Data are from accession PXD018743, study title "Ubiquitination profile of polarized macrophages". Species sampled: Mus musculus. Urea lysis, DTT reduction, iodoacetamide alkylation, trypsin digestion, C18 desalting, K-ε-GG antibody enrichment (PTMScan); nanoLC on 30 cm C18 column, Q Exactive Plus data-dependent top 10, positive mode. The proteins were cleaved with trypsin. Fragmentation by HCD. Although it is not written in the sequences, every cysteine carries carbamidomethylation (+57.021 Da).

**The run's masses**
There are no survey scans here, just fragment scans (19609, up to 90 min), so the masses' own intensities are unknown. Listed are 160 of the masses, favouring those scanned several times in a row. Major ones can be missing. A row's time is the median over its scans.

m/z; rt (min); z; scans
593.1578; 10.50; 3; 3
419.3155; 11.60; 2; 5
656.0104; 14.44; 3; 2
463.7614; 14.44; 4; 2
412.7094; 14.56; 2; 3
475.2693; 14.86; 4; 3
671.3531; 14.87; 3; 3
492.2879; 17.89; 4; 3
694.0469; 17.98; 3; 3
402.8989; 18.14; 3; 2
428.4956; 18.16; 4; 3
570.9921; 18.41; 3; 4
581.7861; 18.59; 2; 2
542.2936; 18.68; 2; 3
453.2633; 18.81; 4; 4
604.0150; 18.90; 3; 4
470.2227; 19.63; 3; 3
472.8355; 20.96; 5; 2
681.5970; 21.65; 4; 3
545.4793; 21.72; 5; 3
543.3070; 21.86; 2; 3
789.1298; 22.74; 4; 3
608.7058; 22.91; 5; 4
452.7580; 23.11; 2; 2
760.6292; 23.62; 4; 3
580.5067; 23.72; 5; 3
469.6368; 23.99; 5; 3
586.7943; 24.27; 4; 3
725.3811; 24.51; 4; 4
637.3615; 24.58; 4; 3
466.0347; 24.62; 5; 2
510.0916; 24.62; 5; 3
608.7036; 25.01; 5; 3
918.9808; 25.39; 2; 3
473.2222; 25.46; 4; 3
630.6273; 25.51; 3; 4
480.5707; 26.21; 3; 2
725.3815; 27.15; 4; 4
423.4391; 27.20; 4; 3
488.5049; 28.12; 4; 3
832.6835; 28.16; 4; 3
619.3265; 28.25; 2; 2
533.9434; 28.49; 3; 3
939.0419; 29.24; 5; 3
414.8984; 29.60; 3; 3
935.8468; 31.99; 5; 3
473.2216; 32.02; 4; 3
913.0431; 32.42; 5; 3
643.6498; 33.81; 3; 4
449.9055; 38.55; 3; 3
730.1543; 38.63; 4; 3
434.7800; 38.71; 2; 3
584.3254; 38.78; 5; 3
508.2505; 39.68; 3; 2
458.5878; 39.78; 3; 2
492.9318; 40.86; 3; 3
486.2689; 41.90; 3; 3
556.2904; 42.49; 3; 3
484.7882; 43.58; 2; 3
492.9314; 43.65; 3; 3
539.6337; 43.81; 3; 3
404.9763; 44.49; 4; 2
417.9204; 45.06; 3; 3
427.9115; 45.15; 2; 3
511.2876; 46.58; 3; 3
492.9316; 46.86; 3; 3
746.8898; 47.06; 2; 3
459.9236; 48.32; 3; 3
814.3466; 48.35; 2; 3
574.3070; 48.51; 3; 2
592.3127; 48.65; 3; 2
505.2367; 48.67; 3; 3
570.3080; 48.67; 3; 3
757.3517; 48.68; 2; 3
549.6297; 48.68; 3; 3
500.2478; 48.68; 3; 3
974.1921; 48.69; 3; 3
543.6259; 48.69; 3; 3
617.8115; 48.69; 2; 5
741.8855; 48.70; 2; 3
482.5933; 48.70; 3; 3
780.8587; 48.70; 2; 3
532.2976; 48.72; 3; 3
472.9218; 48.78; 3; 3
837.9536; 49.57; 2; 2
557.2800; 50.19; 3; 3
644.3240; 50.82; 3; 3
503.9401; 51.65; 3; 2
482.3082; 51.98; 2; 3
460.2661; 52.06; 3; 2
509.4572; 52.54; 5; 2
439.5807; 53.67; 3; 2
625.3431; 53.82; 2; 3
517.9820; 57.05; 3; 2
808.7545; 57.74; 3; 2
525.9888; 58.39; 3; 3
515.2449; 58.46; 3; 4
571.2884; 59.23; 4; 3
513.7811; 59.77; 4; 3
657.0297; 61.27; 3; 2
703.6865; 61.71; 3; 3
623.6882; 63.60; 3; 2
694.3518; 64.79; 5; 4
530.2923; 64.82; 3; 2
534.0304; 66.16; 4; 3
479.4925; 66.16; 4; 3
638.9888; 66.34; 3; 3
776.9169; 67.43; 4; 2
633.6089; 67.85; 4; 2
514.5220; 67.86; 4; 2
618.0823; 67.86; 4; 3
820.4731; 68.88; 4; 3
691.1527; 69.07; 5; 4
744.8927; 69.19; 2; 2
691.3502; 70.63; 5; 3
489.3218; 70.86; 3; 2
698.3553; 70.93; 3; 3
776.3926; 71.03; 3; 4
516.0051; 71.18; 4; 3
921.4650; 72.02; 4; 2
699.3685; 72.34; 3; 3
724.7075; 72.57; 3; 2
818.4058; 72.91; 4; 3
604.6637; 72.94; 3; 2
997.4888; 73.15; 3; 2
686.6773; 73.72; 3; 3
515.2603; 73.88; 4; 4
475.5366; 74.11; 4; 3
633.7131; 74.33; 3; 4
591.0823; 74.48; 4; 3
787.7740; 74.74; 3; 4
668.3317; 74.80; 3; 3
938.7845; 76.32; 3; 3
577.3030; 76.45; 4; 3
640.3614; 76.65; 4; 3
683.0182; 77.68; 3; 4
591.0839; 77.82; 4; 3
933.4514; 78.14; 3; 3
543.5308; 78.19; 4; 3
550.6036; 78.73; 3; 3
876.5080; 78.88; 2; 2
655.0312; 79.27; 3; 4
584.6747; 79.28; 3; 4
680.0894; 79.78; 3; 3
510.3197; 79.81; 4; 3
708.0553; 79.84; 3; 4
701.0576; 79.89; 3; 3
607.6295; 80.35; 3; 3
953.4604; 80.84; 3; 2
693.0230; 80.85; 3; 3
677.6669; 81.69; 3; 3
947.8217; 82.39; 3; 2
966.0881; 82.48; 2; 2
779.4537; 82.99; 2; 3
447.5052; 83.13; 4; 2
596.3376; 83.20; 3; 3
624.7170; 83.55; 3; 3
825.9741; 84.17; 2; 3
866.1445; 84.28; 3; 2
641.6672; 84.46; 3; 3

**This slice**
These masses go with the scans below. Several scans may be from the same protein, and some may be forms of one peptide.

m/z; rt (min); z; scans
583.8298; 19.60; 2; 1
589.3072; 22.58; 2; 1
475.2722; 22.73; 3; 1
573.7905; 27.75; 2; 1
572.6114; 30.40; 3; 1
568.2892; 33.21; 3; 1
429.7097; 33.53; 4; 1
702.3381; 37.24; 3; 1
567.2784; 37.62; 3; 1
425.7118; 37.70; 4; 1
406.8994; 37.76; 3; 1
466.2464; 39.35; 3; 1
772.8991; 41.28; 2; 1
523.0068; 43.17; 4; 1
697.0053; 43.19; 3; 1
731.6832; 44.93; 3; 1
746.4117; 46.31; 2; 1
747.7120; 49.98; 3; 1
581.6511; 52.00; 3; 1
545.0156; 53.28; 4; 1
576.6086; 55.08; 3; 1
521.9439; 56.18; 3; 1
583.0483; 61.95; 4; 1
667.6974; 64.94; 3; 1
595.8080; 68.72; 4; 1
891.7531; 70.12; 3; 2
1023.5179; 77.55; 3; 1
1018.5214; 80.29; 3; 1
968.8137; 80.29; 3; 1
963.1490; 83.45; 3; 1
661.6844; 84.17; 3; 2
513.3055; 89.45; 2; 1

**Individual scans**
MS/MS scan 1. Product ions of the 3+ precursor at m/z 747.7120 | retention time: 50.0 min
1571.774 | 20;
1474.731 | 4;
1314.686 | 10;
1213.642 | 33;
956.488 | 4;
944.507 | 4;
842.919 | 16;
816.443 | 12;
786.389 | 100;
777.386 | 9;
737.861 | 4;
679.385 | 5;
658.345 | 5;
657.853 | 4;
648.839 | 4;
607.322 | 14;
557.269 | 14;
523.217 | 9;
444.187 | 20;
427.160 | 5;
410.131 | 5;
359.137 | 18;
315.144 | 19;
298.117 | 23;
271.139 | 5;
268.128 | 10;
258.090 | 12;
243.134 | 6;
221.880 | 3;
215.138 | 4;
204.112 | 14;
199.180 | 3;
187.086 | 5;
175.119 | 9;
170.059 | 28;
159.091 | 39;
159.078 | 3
Ion assignments:
mz,ion
175.119,y1
679.385,y4
816.443,y5
944.507,y6
1213.642,y9
607.322,y9++
1314.686,y10
657.853,y10++
1474.731,y11
737.861,y11++
1571.774,y12
786.389,y12++
315.144,b2
444.187,b3
557.269,b4
648.839,y10-H2O++
777.386,y12-H2O++
298.117,b2-NH3
427.160,b3-NH3
215.138,EI-CO internal
243.134,EI internal
258.090,PC internal
359.137,PCT internal
159.091,Imm-W
Possible identities:
1) WQEIIPCTPATQHYVK(gg)R	99%

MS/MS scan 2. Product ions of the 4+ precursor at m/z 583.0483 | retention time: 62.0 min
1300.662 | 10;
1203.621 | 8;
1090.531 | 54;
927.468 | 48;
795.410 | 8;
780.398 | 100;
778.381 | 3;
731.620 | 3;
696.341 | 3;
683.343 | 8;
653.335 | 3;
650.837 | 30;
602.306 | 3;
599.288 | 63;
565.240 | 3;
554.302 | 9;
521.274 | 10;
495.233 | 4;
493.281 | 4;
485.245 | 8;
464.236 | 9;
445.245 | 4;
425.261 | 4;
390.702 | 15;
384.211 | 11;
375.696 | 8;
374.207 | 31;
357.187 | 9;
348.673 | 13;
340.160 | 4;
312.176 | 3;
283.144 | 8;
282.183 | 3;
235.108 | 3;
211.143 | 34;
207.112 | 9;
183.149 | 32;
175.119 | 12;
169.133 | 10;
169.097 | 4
Ion assignments:
mz,ion
175.119,y1
312.176,y2
425.261,y3
554.302,y4
683.343,y5
780.398,y6
390.702,y6++
927.468,y7
464.236,y7++
1090.531,y8
1203.621,y9
602.306,y9++
1300.662,y10
650.837,y10++
357.187,b2
485.245,b3
599.288,b4
696.341,b5
348.673,b5++
795.410,b6
340.160,b2-NH3
778.381,b6-NH3
169.097,AP internal
183.149,PL-CO internal
207.112,YA-CO internal
211.143,PL internal
235.108,YA internal
374.207,PLY internal
445.245,YAPL internal
521.274,PLYF internal
Possible identities:
1) NK(gg)QNPVYAPLYFPEELHR	99%

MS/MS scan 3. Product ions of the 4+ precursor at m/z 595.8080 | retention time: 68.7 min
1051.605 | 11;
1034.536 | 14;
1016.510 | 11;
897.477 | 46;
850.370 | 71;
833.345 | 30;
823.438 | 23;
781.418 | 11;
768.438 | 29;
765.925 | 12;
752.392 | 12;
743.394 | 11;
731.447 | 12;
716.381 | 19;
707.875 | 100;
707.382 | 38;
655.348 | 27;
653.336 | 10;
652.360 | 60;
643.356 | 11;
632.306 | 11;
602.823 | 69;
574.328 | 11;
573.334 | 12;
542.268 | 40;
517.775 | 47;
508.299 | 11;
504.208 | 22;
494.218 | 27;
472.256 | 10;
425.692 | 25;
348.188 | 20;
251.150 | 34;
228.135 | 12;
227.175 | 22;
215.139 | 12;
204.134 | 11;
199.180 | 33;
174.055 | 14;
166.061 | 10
Ion assignments:
mz,ion
204.134,y2
348.188,y4
542.268,y6
655.348,y7
768.438,y8
897.477,y9
1034.536,y10
517.775,y10++
602.823,y12++
652.360,y13++
716.381,y14++
765.925,y15++
823.438,y16++
850.370,b7
425.692,b7++
1016.510,y10-H2O
643.356,y13-H2O++
707.382,y14-H2O++
707.875,y14-NH3++
833.345,b7-NH3
199.180,LL-CO internal
227.175,LL internal
228.135,VQ internal
251.150,LH internal
Possible identities:
1) W(diox)KGPSFDVQVGLHELLGHGSGK	80%

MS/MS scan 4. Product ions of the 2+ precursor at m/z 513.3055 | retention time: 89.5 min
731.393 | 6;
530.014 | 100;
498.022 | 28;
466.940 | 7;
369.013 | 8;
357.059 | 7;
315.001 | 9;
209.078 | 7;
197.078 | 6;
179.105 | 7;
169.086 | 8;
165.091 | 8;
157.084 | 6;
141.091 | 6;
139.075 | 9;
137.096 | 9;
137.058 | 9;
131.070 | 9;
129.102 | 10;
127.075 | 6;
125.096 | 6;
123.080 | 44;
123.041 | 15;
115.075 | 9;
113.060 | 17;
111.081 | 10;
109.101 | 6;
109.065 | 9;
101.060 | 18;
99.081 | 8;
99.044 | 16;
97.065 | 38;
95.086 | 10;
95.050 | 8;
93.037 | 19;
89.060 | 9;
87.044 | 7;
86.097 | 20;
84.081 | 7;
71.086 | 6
Ion assignments: no ion series assigned
Possible identities: no reliable match

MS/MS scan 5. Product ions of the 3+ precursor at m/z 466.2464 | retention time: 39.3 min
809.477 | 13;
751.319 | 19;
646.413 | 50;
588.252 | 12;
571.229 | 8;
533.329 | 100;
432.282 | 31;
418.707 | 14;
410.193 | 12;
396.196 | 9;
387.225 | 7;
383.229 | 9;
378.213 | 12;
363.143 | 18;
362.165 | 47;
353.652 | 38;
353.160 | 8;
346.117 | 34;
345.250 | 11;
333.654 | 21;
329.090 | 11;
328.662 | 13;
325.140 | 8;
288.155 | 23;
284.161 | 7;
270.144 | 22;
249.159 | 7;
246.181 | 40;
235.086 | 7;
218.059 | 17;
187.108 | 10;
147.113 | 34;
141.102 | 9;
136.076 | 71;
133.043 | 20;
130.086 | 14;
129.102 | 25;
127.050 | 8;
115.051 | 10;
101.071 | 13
Ion assignments:
mz,ion
147.113,y1
246.181,y2
345.250,y3
432.282,y4
533.329,y5
646.413,y6
809.477,y7
218.059,b2
346.117,b3
588.252,b4
751.319,b5
129.102,y1-H2O
130.086,y1-NH3
329.090,b3-NH3
571.229,b4-NH3
133.043,a1
187.108,SV internal
270.144,TSV-H2O internal
288.155,TSV internal
387.225,TSVV internal
101.071,Imm-Q
136.076,Imm-Y
Possible identities:
1) CGQK(gg)YLTSVVK	99%

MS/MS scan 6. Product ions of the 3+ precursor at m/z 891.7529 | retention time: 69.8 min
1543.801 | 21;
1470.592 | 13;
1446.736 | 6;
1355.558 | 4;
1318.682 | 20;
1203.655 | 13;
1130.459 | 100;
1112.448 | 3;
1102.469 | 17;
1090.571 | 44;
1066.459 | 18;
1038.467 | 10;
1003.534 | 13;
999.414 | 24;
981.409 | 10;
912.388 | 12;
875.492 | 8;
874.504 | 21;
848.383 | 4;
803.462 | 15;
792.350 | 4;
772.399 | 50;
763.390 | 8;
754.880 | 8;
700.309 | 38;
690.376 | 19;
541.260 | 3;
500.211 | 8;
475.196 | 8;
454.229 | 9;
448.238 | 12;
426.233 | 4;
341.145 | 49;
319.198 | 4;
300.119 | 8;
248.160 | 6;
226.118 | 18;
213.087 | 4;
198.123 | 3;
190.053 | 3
Ion assignments:
mz,ion
248.160,y2
319.198,y3
448.238,y4
690.376,y5
803.462,y6
874.504,y7
1003.534,y8
1090.571,y9
1203.655,y10
1318.682,y11
1446.736,y12
1543.801,y13
772.399,y13++
190.053,b1
475.196,b3
700.309,b5
912.388,b7
999.414,b8
500.211,b8++
1130.459,b9
1355.558,b11
1470.592,b12
792.350,b13++
763.390,y13-H2O++
848.383,b7-CH4SO
981.409,b8-H2O
1066.459,b9-CH4SO
1112.448,b9-H2O
1102.469,a9
198.123,PQ-CO internal
213.087,PD internal
226.118,PQ internal
300.119,PDS internal
341.145,QPD internal
454.229,PQDL internal
541.260,PQDLS internal
Possible identities:
1) (ac)-M(ox)ERPQPDSMPQDLSEALK(gg)EATK	99%

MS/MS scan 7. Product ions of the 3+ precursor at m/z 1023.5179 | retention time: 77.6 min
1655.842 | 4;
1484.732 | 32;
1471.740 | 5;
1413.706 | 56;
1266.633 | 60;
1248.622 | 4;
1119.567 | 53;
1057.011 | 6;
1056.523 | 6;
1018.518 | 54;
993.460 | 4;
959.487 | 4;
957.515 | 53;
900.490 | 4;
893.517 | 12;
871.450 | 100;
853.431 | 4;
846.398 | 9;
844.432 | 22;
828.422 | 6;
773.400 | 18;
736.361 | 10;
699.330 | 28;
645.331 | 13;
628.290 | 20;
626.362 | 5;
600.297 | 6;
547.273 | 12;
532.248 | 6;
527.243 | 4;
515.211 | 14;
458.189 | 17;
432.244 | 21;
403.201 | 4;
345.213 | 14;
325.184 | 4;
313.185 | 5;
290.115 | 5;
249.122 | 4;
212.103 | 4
Ion assignments:
mz,ion
345.213,y3
432.244,y4
547.273,y5
871.450,y8
1018.518,y9
1119.567,y10
1266.633,y11
1413.706,y12
1484.732,y13
1056.523,y20++
313.185,b3
626.362,b5
773.400,b6
844.432,b7
957.515,b8
736.361,b14++
1655.842,b16
828.422,b16++
853.431,y8-H2O
1248.622,y11-H2O
893.517,b8-CH4SO
212.103,PN internal
249.122,FT internal
290.115,AM(ox)A internal
325.184,PNI internal
403.201,AM(ox)AL internal
458.189,PSSGE internal
515.211,PSSGEG internal
527.243,PNIDS internal
Possible identities:
1) IAQK(gg)AM(ox)ALPSSGEGLAFFTFPNIDSPTK	99%

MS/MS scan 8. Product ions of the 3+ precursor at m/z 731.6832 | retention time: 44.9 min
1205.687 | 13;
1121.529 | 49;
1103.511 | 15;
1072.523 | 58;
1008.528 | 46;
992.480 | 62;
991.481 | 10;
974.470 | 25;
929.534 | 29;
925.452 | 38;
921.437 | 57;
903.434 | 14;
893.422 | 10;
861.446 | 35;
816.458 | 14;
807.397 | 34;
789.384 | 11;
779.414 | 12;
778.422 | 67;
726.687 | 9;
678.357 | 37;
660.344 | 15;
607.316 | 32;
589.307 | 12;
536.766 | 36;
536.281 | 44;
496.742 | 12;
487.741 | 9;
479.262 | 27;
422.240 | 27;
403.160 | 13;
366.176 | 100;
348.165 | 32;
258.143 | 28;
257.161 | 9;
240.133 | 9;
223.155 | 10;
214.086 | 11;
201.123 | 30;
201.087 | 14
Ion assignments:
mz,ion
422.240,y3
536.281,y4
778.422,y5
925.452,y6
1072.523,y7
536.766,y7++
366.176,b3
479.262,b4
240.133,b4++
607.316,b5
678.357,b6
807.397,b7
921.437,b8
992.480,b9
496.742,b9++
1121.529,b10
257.161,y2-H2O
258.143,y2-NH3
1008.528,y7-CH4SO
348.165,b3-H2O
589.307,b5-H2O
660.344,b6-H2O
789.384,b7-H2O
903.434,b8-H2O
974.470,b9-H2O
487.741,b9-H2O++
1103.511,b10-H2O
201.123,a2
201.087,AE internal
Possible identities:
1) EVHIQAENAEFM(ox)K(gg)NFQK	99%

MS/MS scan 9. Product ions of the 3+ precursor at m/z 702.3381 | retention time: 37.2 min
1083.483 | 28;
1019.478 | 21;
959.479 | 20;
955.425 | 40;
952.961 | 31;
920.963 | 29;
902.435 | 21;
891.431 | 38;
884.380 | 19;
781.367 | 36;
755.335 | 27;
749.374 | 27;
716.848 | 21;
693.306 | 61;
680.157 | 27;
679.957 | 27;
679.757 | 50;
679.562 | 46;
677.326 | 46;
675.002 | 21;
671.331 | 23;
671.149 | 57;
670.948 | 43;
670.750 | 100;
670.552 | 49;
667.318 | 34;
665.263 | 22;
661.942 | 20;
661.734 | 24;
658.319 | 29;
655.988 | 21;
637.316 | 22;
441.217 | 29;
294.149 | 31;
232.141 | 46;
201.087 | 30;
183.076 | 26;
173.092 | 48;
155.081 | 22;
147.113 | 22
Ion assignments:
mz,ion
147.113,y1
294.149,y2
441.217,y3
755.335,y6
884.380,y7
955.425,y8
1083.483,y9
667.318,y11++
716.848,y12++
781.367,y13++
902.435,y14++
952.961,y15++
201.087,b2
1019.478,y9-CH4SO
658.319,y11-H2O++
749.374,y13-CH4SO++
920.963,y15-CH4SO++
183.076,b2-H2O
891.431,b7-H2O
173.092,a2
Possible identities:
1) EATK(gg)EVHIQAENAEFM(ox)K	99%

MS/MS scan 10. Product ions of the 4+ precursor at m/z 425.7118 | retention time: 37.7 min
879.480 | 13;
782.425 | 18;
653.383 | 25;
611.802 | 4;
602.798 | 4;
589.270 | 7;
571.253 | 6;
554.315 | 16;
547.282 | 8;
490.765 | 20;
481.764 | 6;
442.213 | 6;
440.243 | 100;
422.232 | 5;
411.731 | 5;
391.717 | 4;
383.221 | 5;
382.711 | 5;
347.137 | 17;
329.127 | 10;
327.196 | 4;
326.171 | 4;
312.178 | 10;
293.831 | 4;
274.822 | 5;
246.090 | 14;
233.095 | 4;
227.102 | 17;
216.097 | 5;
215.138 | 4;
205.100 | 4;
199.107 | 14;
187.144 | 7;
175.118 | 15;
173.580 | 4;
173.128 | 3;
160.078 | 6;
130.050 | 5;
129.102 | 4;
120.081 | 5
Ion assignments:
mz,ion
175.118,y1
312.178,y2
554.315,y3
653.383,y4
327.196,y4++
782.425,y5
391.717,y5++
879.480,y6
440.243,y6++
293.831,y6+++
490.765,y7++
246.090,b2
347.137,b3
589.270,b5
382.711,y5-H2O++
481.764,y7-H2O++
547.282,y8-H2O++
611.802,y9-H2O++
329.127,b3-H2O
442.213,b4-H2O
571.253,b5-H2O
187.144,TL-CO internal
199.107,TP internal
205.100,MT-CO internal
215.138,TL internal
216.097,NT internal
227.102,PE internal
233.095,MT internal
326.171,PEV internal
Possible identities:
1) MNTLEMTPEVK(gg)HR	99%

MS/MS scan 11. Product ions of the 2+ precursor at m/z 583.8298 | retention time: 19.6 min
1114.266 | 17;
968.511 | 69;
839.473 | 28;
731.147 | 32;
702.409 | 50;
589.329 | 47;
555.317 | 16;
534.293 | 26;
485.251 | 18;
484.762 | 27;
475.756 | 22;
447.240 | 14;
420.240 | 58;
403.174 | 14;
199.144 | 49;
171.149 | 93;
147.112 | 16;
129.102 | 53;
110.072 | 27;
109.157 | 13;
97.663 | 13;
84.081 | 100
Ion assignments:
mz,ion
147.112,y1
589.329,y4
702.409,y5
839.473,y6
420.240,y6++
968.511,y7
484.762,y7++
534.293,y8++
199.144,b2
129.102,y1-H2O
475.756,y7-H2O++
447.240,b4-H2O
171.149,a2
84.081,Imm-K-NH3
110.072,Imm-H
Possible identities:
1) VVEHLEK(gg)AK	99%

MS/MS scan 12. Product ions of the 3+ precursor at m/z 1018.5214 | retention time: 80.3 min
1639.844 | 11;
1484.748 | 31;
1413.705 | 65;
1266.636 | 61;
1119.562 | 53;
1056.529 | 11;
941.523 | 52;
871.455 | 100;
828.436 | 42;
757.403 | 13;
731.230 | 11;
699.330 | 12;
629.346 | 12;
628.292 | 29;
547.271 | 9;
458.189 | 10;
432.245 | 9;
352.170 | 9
Ion assignments:
mz,ion
432.245,y4
547.271,y5
871.455,y8
1119.562,y10
1266.636,y11
1413.705,y12
1484.748,y13
1056.529,y20++
757.403,b6
828.436,b7
941.523,b8
1639.844,b16
458.189,PSSGE internal
Possible identities:
1) IAQK(gg)AMALPSSGEGLAFFTFPNIDSPTK isolated at M+1	90%

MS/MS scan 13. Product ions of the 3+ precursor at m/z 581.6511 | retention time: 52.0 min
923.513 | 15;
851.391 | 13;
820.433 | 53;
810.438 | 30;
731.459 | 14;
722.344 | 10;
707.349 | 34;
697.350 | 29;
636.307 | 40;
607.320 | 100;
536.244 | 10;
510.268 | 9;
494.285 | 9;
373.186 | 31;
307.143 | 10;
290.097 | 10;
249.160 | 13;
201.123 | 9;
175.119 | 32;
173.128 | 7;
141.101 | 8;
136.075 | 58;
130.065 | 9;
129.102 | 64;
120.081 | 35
Ion assignments:
mz,ion
307.143,y2
636.307,y4
707.349,y5
820.433,y6
697.350,b6
810.438,b7
923.513,b8
129.102,y1-H2O
201.123,a2
Possible identities:
1) DLKPENLLLASK(gg)CK	90%

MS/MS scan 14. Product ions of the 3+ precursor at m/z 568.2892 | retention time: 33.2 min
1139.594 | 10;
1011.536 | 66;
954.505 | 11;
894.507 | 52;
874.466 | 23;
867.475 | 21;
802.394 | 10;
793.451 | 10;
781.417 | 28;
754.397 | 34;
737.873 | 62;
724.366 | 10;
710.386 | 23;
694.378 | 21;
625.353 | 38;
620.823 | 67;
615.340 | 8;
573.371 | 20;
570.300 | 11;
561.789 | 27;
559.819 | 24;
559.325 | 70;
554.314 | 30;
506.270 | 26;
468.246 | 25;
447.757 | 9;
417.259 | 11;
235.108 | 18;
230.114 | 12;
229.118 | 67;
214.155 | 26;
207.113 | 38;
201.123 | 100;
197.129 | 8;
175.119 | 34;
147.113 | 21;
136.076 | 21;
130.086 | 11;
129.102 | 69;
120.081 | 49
Ion assignments:
mz,ion
175.119,y1
417.259,y2
554.314,y3
625.353,y4
754.397,y5
867.475,y6
954.505,y7
1011.536,y8
506.270,y8++
1139.594,y9
570.300,y9++
620.823,y10++
737.873,y12++
802.394,y13++
229.118,b2
561.789,y9-NH3++
201.123,a2
207.113,SF-CO internal
230.114,TQ internal
235.108,SF internal
120.081,Imm-F
Possible identities:
1) VESFTQGSIEAHK(gg)R	99%

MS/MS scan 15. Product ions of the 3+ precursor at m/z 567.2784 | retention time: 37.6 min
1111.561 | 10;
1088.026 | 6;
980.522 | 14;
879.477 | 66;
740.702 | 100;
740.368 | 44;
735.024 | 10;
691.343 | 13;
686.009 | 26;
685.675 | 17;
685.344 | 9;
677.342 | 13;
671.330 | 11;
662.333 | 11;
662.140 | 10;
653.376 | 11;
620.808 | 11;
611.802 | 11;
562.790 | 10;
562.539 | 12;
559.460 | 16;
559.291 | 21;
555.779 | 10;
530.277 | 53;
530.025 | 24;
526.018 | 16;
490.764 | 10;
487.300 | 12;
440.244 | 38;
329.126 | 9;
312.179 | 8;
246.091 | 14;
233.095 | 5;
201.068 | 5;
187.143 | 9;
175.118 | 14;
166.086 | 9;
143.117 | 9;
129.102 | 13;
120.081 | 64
Same neutral mass as scan 10, at another charge and at about the same time. Recurring here: scan 10's b2, y1, y2, y4, y6, y6++ and y7++.
Ion assignments:
mz,ion
175.118,y1
312.179,y2
653.376,y4
879.477,y6
440.244,y6++
980.522,y7
490.764,y7++
1111.561,y8
620.808,y9++
677.342,y10++
246.091,b2
611.802,y9-H2O++
329.126,b3-H2O
Possible identities:
1) MNTLEMTPEVK(gg)HR	99%

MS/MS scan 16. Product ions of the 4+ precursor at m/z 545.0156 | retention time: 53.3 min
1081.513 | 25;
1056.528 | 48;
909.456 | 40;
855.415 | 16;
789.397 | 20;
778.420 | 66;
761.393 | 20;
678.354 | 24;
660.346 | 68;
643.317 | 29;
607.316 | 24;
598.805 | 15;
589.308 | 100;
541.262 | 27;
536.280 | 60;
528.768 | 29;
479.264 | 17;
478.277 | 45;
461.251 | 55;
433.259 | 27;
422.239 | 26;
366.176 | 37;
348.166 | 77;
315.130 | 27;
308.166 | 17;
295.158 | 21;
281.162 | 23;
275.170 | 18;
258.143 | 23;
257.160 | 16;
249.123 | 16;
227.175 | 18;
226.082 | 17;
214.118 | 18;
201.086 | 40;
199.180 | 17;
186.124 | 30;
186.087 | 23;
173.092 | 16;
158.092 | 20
Relative to scan 8, the neutral mass is about 15.99 Da lighter. Recurring here: that scan's b3, b4, b5, b6, y3, y4 and y5. Shifted by that mass, divided by the ion's charge: scan 8's y6 to 909.456, y7 to 1056.528, y7++ to 528.768.
Ion assignments:
mz,ion
275.170,y2
422.239,y3
536.280,y4
778.420,y5
909.456,y6
1056.528,y7
528.768,y7++
366.176,b3
479.264,b4
607.316,b5
678.354,b6
257.160,y2-H2O
258.143,y2-NH3
761.393,y5-NH3
348.166,b3-H2O
461.251,b4-H2O
589.308,b5-H2O
295.158,b5-H2O++
660.346,b6-H2O
158.092,NA-CO internal
173.092,AE-CO internal
186.087,NA internal
201.086,AE internal
315.130,AEN internal
478.277,VHIQ internal
Possible identities:
1) EVHIQAENAEFMK(gg)NFQK	99%

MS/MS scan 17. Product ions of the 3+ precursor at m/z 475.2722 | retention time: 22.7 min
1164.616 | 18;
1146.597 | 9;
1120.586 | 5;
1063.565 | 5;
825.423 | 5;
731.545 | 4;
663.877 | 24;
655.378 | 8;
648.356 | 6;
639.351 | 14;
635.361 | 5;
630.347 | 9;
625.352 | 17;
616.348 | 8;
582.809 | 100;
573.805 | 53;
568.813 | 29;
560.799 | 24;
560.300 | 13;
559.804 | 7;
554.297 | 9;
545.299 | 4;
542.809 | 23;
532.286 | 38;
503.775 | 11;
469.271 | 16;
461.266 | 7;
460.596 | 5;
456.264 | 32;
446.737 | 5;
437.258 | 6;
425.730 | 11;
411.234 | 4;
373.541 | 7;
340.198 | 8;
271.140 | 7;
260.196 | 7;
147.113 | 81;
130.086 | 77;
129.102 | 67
Ion assignments:
mz,ion
147.113,y1
260.196,y2
542.809,y10++
663.877,y11++
340.198,b2
425.730,b6++
503.775,b8++
1063.565,b9
532.286,b9++
1164.616,b10
582.809,b10++
639.351,b11++
129.102,y1-H2O
130.086,y1-NH3
1146.597,b10-H2O
573.805,b10-H2O++
630.347,b11-H2O++
469.271,p-H2O+++
Possible identities:
1) PK(gg)ERPQVGGTIK	99%

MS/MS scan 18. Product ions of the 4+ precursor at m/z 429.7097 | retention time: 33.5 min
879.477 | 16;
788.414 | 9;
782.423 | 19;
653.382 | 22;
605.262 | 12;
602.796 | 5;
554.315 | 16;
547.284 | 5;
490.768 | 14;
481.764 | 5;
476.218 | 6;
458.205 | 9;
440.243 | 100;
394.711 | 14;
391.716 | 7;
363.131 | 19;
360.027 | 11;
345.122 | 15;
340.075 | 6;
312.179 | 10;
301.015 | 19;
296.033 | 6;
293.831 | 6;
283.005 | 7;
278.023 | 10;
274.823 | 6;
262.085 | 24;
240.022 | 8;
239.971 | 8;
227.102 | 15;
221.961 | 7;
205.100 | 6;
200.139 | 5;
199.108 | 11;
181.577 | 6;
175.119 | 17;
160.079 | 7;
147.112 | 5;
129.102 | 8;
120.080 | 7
Relative to scan 10, the neutral mass is about 15.99 Da heavier. The peaks in common include scan 10's y3, y4, y5, y5++, y6, y6++, y6+++ and y7++. Moved by the same mass: that scan's b2 to 262.085, b3 to 363.131, b5 to 605.262.
Ion assignments:
mz,ion
175.119,y1
312.179,y2
554.315,y3
653.382,y4
782.423,y5
391.716,y5++
879.477,y6
440.243,y6++
293.831,y6+++
490.768,y7++
262.085,b2
363.131,b3
476.218,b4
605.262,b5
481.764,y7-H2O++
547.284,y8-H2O++
345.122,b3-H2O
458.205,b4-H2O
199.108,TP internal
227.102,PE internal
Possible identities:
1) M(ox)NTLEMTPEVK(gg)HR	99%

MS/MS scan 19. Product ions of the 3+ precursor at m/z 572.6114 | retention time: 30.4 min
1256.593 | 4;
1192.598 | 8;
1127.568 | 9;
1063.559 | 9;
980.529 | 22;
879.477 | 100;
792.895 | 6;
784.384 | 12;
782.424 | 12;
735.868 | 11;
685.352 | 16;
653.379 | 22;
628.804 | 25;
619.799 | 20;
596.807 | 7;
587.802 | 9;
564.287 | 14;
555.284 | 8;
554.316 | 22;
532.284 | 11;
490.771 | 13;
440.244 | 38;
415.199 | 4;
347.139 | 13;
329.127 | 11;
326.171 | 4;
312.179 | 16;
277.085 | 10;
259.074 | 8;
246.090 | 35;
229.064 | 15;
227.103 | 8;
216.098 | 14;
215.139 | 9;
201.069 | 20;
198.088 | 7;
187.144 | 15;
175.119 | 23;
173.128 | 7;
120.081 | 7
The same neutral mass as scan 18, at another charge, but 3 min earlier. A modification may sit on another residue here, which would move the fragments between the two sites. The peaks in common include that scan's y1, y2, y3, y4, y5, y6, y6++ and y7++.
Ion assignments:
mz,ion
175.119,y1
312.179,y2
554.316,y3
653.379,y4
782.424,y5
879.477,y6
440.244,y6++
980.529,y7
490.771,y7++
1127.568,y8
564.287,y8++
1256.593,y9
628.804,y9++
685.352,y10++
735.868,y11++
792.895,y12++
246.090,b2
347.139,b3
1063.559,y8-CH4SO
532.284,y8-CH4SO++
555.284,y8-H2O++
596.807,y9-CH4SO++
619.799,y9-H2O++
784.384,y12-NH3++
229.064,b2-NH3
329.127,b3-H2O
187.144,TL-CO internal
198.088,NT-H2O internal
215.139,TL internal
216.098,NT internal
227.103,PE internal
259.074,EM(ox)-H2O internal
277.085,EM(ox) internal
326.171,PEV internal
Possible identities:
1) MNTLEM(ox)TPEVK(gg)HR	99%

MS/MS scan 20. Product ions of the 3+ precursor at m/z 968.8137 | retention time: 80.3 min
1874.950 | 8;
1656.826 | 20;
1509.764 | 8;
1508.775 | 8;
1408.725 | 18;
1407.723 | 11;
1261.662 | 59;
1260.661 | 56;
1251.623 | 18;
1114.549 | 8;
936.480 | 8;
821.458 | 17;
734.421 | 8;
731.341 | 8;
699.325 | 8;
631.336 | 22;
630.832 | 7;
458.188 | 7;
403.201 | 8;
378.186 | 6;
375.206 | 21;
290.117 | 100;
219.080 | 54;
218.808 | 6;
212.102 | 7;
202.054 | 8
Ion assignments:
mz,ion
734.421,y5
821.458,y6
936.480,y7
1260.661,y10
630.832,y10++
1407.723,y11
1508.775,y12
219.080,b2
290.117,b3
403.201,b4
731.341,b8
375.206,a4
212.102,PN internal
458.188,PSSGE internal
631.336,y10++ isotope
1261.662,y10 isotope
1408.725,y11 isotope
Possible identities:
1) AM(ox)ALPSSGEGLAFFTFPNIDSPTK(gg)FK isolated at M+1	60%
2) AM(ox)ALPSSGEGLAFFTFPN(deam)IDSPTK(gg)FK	25%

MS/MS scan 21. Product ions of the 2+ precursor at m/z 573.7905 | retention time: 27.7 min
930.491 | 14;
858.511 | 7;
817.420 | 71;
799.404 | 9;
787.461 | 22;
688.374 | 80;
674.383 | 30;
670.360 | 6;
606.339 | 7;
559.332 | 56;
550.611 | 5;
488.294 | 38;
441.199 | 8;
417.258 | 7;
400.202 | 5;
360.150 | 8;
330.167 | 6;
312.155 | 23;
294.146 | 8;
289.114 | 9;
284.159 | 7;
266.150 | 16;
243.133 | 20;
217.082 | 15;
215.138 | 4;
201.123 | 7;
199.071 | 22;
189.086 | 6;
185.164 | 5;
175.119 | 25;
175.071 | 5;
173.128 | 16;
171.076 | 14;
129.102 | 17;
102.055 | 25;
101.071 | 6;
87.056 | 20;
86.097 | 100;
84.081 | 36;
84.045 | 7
Ion assignments:
mz,ion
175.119,y1
417.258,y2
488.294,y3
559.332,y4
688.374,y5
817.420,y6
930.491,y7
217.082,b2
330.167,b3
670.360,y5-H2O
799.404,y6-H2O
400.202,y6-H2O++
199.071,b2-H2O
312.155,b3-H2O
441.199,b4-H2O
102.055,a1
189.086,a2
173.128,SL-CO internal
201.123,SL internal
215.138,LE-CO internal
243.133,LE internal
84.045,Imm-E-H2O
86.097,Imm-L/I
Possible identities:
1) ESLEEAAK(gg)R	99%

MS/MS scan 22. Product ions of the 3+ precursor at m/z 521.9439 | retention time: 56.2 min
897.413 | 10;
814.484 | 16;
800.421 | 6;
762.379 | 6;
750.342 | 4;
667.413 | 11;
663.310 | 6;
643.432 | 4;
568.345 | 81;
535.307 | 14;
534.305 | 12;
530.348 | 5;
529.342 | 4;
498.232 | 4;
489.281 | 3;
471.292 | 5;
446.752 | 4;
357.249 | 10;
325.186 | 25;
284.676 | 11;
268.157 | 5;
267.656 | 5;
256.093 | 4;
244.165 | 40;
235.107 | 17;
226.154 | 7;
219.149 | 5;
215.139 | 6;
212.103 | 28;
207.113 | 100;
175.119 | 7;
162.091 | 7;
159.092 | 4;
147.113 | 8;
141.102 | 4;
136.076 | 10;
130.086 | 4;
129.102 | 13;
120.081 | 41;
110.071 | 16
Ion assignments:
mz,ion
147.113,y1
244.165,y2
357.249,y3
471.292,y4
568.345,y5
284.676,y5++
667.413,y6
814.484,y7
235.107,b2
750.342,b6
897.413,b7
129.102,y1-H2O
130.086,y1-NH3
226.154,y2-H2O
207.113,a2
212.103,PN internal
325.186,PNL internal
489.281,K(gg)FV internal
120.081,Imm-F
Possible identities:
1) SFGDTK(gg)FVPNLPK	99%

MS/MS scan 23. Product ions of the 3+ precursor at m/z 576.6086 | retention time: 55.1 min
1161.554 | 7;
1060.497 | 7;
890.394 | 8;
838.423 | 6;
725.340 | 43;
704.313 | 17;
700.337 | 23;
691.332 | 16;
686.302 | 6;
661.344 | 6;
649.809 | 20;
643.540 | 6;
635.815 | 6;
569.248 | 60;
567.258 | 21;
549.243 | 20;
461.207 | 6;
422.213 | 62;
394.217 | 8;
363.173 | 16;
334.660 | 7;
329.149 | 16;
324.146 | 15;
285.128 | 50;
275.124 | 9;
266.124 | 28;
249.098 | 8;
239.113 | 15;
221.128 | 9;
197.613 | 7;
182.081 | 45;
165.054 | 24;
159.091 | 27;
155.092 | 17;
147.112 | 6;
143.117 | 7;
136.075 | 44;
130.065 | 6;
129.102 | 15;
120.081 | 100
Ion assignments: no ion series assigned
Possible identities: no confident match

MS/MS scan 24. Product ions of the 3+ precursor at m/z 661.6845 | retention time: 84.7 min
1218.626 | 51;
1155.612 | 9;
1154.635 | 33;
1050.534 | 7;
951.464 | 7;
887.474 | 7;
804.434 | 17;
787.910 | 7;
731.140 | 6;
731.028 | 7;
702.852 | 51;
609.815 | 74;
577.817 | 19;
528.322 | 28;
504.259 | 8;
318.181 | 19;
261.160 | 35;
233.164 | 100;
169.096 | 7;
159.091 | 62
Ion assignments:
mz,ion
528.322,y4
804.434,y6
951.464,y7
1050.534,y8
1218.626,y10
609.815,y10++
702.852,y11++
787.910,y13++
261.160,b2
887.474,y7-CH4SO
577.817,y10-CH4SO++
233.164,a2
169.096,PA internal
318.181,LFG internal
504.259,FGIW internal
159.091,Imm-W
Possible identities:
1) FLFGIWPAVM(ox)FEPQRK isolated at M+1	99%

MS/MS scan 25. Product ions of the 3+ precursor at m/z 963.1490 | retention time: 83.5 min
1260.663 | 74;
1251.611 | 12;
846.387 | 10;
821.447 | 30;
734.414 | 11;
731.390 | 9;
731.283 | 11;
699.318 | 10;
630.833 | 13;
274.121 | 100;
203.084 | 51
Ion assignments:
mz,ion
734.414,y5
821.447,y6
1260.663,y10
630.833,y10++
203.084,b2
274.121,b3
Possible identities:
1) AMALPSSGEGLAFFTFPNIDSPTK(gg)FK	55%
2) AMALPSSGEGLAFFTFPNIDSPTKFK(gg)	5%

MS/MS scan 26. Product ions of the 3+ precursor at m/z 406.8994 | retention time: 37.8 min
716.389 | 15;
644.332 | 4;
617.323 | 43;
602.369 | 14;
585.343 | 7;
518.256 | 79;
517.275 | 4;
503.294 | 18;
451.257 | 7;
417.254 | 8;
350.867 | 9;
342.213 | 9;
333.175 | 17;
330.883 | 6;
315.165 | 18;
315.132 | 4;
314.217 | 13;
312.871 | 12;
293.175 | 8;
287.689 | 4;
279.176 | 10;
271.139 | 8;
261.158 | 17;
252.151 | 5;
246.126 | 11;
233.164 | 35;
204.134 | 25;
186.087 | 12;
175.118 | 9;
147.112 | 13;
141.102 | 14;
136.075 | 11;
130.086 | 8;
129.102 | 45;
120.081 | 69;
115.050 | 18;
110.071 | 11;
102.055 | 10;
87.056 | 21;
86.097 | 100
Ion assignments:
mz,ion
147.112,y1
204.134,y2
333.175,y3
518.256,y5
617.323,y6
716.389,y7
261.158,b2
503.294,b3
252.151,b3++
602.369,b4
129.102,y1-H2O
130.086,y1-NH3
315.165,y3-H2O
585.343,b4-NH3
293.175,b4-NH3++
342.213,b5-H2O++
233.164,a2
186.087,GQ internal
86.097,Imm-L/I
102.055,Imm-E
120.081,Imm-F
Possible identities:
1) LFK(gg)VVGQEGK	99%

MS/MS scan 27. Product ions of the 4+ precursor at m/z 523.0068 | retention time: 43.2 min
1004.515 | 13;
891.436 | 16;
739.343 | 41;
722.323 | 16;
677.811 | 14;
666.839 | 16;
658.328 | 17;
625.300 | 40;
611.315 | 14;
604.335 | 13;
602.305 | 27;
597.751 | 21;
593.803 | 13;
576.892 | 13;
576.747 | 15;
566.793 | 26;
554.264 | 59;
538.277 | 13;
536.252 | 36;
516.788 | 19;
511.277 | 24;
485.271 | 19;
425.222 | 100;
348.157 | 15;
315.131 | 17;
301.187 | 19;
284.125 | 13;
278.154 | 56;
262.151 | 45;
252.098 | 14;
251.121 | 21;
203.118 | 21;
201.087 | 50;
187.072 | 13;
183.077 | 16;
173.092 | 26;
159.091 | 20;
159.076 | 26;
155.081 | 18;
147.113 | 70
Relative to scan 9, the neutral mass is about 15.99 Da lighter. Shared peaks include scan 9's b2 and y1. Shifted by that mass: that scan's y2 to 278.154, y3 to 425.222, y6 to 739.343.
Ion assignments:
mz,ion
147.113,y1
278.154,y2
425.222,y3
554.264,y4
625.300,y5
739.343,y6
201.087,b2
611.315,b10++
536.252,y4-H2O
722.323,y6-NH3
183.077,b2-H2O
284.125,b3-H2O
891.436,b7-H2O
1004.515,b8-H2O
566.793,b9-H2O++
602.305,b10-H2O++
173.092,a2
315.131,AEN internal
348.157,AEF internal
Possible identities:
1) EATK(gg)EVHIQAENAEFMK	99%

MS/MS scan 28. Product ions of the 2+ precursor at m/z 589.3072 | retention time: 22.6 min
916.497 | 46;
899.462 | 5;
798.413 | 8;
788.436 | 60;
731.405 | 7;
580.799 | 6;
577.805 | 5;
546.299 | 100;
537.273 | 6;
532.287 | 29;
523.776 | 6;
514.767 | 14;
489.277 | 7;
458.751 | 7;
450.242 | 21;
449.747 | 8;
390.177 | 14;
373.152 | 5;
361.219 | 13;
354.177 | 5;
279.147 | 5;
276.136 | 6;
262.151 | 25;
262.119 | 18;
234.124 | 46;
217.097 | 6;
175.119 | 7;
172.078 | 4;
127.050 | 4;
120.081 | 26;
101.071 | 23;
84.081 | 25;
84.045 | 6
Ion assignments:
mz,ion
175.119,y1
262.151,y2
361.219,y3
489.277,y4
546.299,y5
788.436,y6
916.497,y7
458.751,y7++
532.287,y8++
262.119,b2
390.177,b3
899.462,y7-NH3
449.747,y7-H2O++
450.242,y7-NH3++
523.776,y8-NH3++
373.152,b3-NH3
234.124,a2
580.799,p-NH3++
276.136,FQ internal
84.045,Imm-Q-NH3
101.071,Imm-Q
120.081,Imm-F
Possible identities:
1) NFQK(gg)GQVSR	99%

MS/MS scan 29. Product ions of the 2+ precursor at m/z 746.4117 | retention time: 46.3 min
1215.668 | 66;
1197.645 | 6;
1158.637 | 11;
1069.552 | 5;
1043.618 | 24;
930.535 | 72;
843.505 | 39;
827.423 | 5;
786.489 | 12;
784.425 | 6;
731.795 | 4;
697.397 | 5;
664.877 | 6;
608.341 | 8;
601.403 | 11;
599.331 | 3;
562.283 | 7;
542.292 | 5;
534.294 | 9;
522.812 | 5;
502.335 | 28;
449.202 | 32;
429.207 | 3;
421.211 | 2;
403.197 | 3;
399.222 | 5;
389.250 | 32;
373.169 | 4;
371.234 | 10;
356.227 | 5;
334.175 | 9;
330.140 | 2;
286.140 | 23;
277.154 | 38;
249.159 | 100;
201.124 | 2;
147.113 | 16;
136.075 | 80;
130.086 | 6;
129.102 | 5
Ion assignments:
mz,ion
147.113,y1
389.250,y2
502.335,y3
601.403,y4
786.489,y6
843.505,y7
930.535,y8
1043.618,y9
1158.637,y10
1215.668,y11
608.341,y11++
664.877,y12++
277.154,b2
334.175,b3
449.202,b4
562.283,b5
129.102,y1-H2O
130.086,y1-NH3
599.331,y11-H2O++
249.159,a2
421.211,a4
534.294,a5
201.124,LS internal
286.140,LGD internal
330.140,SGGQ internal
356.227,LK(gg) internal
373.169,GDLS internal
399.222,LGDL internal
136.075,Imm-Y
Possible identities:
1) YLGDLSGGQVLK(gg)K	99%

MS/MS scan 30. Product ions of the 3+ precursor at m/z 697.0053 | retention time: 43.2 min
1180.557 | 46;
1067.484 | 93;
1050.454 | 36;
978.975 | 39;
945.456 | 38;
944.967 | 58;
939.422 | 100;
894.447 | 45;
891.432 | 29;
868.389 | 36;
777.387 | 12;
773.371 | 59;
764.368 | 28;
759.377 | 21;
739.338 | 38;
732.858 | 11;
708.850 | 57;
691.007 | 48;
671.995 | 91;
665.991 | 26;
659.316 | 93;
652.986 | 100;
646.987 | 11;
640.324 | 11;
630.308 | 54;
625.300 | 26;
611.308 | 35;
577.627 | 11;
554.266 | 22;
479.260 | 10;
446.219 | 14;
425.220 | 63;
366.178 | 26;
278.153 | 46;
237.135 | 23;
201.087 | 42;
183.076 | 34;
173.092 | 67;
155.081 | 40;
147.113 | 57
The same neutral mass as scan 27, at another charge and at about the same time. The peaks in common include scan 27's b2, b10++, y1, y2, y3, y4, y5 and y6.
Ion assignments:
mz,ion
147.113,y1
278.153,y2
425.220,y3
554.266,y4
625.300,y5
739.338,y6
868.389,y7
939.422,y8
1067.484,y9
1180.557,y10
659.316,y11++
708.850,y12++
773.371,y13++
894.447,y14++
944.967,y15++
630.308,y15+++
201.087,b2
611.308,b10++
732.858,b12++
1050.454,y9-NH3
764.368,y13-H2O++
183.076,b2-H2O
891.432,b7-H2O
446.219,b7-H2O++
759.377,b13-H2O++
173.092,a2
691.007,p-H2O+++
237.135,VH internal
366.178,EVH internal
479.260,EVHI internal
Possible identities:
1) EATK(gg)EVHIQAENAEFMK	99%

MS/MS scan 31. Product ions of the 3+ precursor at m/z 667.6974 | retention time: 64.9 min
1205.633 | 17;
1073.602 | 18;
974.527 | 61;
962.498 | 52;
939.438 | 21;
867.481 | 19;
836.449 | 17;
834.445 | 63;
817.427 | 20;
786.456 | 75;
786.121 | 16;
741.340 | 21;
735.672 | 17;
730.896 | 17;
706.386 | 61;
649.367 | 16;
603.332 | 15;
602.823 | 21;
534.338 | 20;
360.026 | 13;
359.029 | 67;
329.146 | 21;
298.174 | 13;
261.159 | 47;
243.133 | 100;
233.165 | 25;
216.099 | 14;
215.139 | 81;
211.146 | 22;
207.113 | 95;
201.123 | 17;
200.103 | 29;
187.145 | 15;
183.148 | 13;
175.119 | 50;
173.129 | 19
Ion assignments:
mz,ion
175.119,y1
534.338,y4
649.367,y5
706.386,y6
834.445,y7
962.498,y8
602.823,y9++
243.133,b2
215.139,a2
329.146,EAQ internal
Possible identities:
1) IEAQELLK(gg)QQGDFLVR	99%

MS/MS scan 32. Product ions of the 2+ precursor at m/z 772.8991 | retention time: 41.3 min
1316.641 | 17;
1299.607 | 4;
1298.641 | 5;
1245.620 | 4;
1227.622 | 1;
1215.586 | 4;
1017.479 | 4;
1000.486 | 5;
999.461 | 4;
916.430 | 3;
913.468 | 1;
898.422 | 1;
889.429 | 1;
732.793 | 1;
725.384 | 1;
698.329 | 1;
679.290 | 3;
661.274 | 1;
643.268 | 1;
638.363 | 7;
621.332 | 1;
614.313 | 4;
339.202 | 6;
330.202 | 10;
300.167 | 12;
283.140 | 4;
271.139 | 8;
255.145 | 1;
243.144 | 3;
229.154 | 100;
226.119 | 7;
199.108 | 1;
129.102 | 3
Ion assignments:
mz,ion
229.154,y2
330.202,y3
1245.620,y12
300.167,b2
638.363,b5
725.384,b6
913.468,b8
1215.586,b11
1316.641,b12
614.313,y6-H2O
889.429,y9-H2O
1227.622,y12-H2O
283.140,b2-NH3
621.332,b5-NH3
1298.641,b12-H2O
1299.607,b12-NH3
199.108,TP internal
226.119,PQ internal
339.202,PQI internal
Possible identities:
1) GK(gg)PQISTSSSQTPL	90%

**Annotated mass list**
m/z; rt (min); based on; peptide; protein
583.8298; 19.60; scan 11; VVEHLEK(gg)AK; Dpp3
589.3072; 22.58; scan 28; NFQK(gg)GQVSR; Hmox1
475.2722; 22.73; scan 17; PK(gg)ERPQVGGTIK; Cyba
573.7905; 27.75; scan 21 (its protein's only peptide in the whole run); ESLEEAAK(gg)R; Tcf7l2 (rests on one peptide)
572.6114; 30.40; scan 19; MNTLEM(ox)TPEVK(gg)HR; Hmox1
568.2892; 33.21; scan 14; VESFTQGSIEAHK(gg)R; Dpp3
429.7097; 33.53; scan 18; M(ox)NTLEMTPEVK(gg)HR; Hmox1
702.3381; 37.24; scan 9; EATK(gg)EVHIQAENAEFM(ox)K; Hmox1
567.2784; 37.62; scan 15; MNTLEMTPEVK(gg)HR; Hmox1
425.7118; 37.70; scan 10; MNTLEMTPEVK(gg)HR; Hmox1
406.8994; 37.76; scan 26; LFK(gg)VVGQEGK; Dpp3
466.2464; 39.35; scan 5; CGQK(gg)YLTSVVK; Cyba
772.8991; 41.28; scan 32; GK(gg)PQISTSSSQTPL; Hmox1
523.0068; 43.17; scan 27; EATK(gg)EVHIQAENAEFMK; Hmox1
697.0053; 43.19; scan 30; EATK(gg)EVHIQAENAEFMK; Hmox1
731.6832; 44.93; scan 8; EVHIQAENAEFM(ox)K(gg)NFQK; Hmox1
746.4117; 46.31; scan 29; YLGDLSGGQVLK(gg)K; Hmox1
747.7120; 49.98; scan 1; WQEIIPCTPATQHYVK(gg)R; Hmox1
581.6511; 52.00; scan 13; DLKPENLLLASK(gg)CK; Camk2g (or a close relative)
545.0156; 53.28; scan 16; EVHIQAENAEFMK(gg)NFQK; Hmox1
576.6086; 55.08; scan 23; unlabelled; -
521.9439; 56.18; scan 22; SFGDTK(gg)FVPNLPK; Dpp3
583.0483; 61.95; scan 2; NK(gg)QNPVYAPLYFPEELHR; Hmox1
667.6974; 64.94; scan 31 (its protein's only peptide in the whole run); IEAQELLK(gg)QQGDFLVR; Fer (rests on one peptide)
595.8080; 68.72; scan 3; W(diox)KGPSFDVQVGLHELLGHGSGK (uncertain); Dpp3, if the peptide is right
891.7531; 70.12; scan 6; (ac)-M(ox)ERPQPDSMPQDLSEALK(gg)EATK; Hmox1
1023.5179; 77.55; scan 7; IAQK(gg)AM(ox)ALPSSGEGLAFFTFPNIDSPTK; Hmox1
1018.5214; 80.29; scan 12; IAQK(gg)AMALPSSGEGLAFFTFPNIDSPTK isolated at M+1; Hmox1
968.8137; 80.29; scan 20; AM(ox)ALPSSGEGLAFFTFPNIDSPTK(gg)FK isolated at M+1 (uncertain); Hmox1
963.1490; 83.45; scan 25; AMALPSSGEGLAFFTFPNIDSPTK(gg)FK (uncertain); Hmox1, if the peptide is right
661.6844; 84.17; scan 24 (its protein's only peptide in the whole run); FLFGIWPAVM(ox)FEPQRK isolated at M+1; Acer3 (rests on one peptide)
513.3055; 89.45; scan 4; unlabelled; -

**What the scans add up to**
- Scans 1, 2, 6, 7, 8, 9, 10, 12, 15, 16, 18, 19, 20, 27, 28, 29, 30 and 32: 11 peptides of Heme oxygenase 1 (Hmox1, P14901). These scans cover residues 1-44, 68-85, 101-117, 137-179, 186-198 and 255-268 of its 289 residues. Scan 25 may belong here too.
- Scans 5 and 17: 2 peptides of Cytochrome b-245 light chain (Cyba, Q61462). These scans cover residues 68-78 and 138-149 of its 192 residues.
- Scans 11, 14, 22 and 26: 4 peptides of Dipeptidyl peptidase 3 (Dpp3, Q99KK7). These scans cover residues 108-120, 200-209, 258-266 and 282-295 of its 738 residues. Scan 3 may belong here too.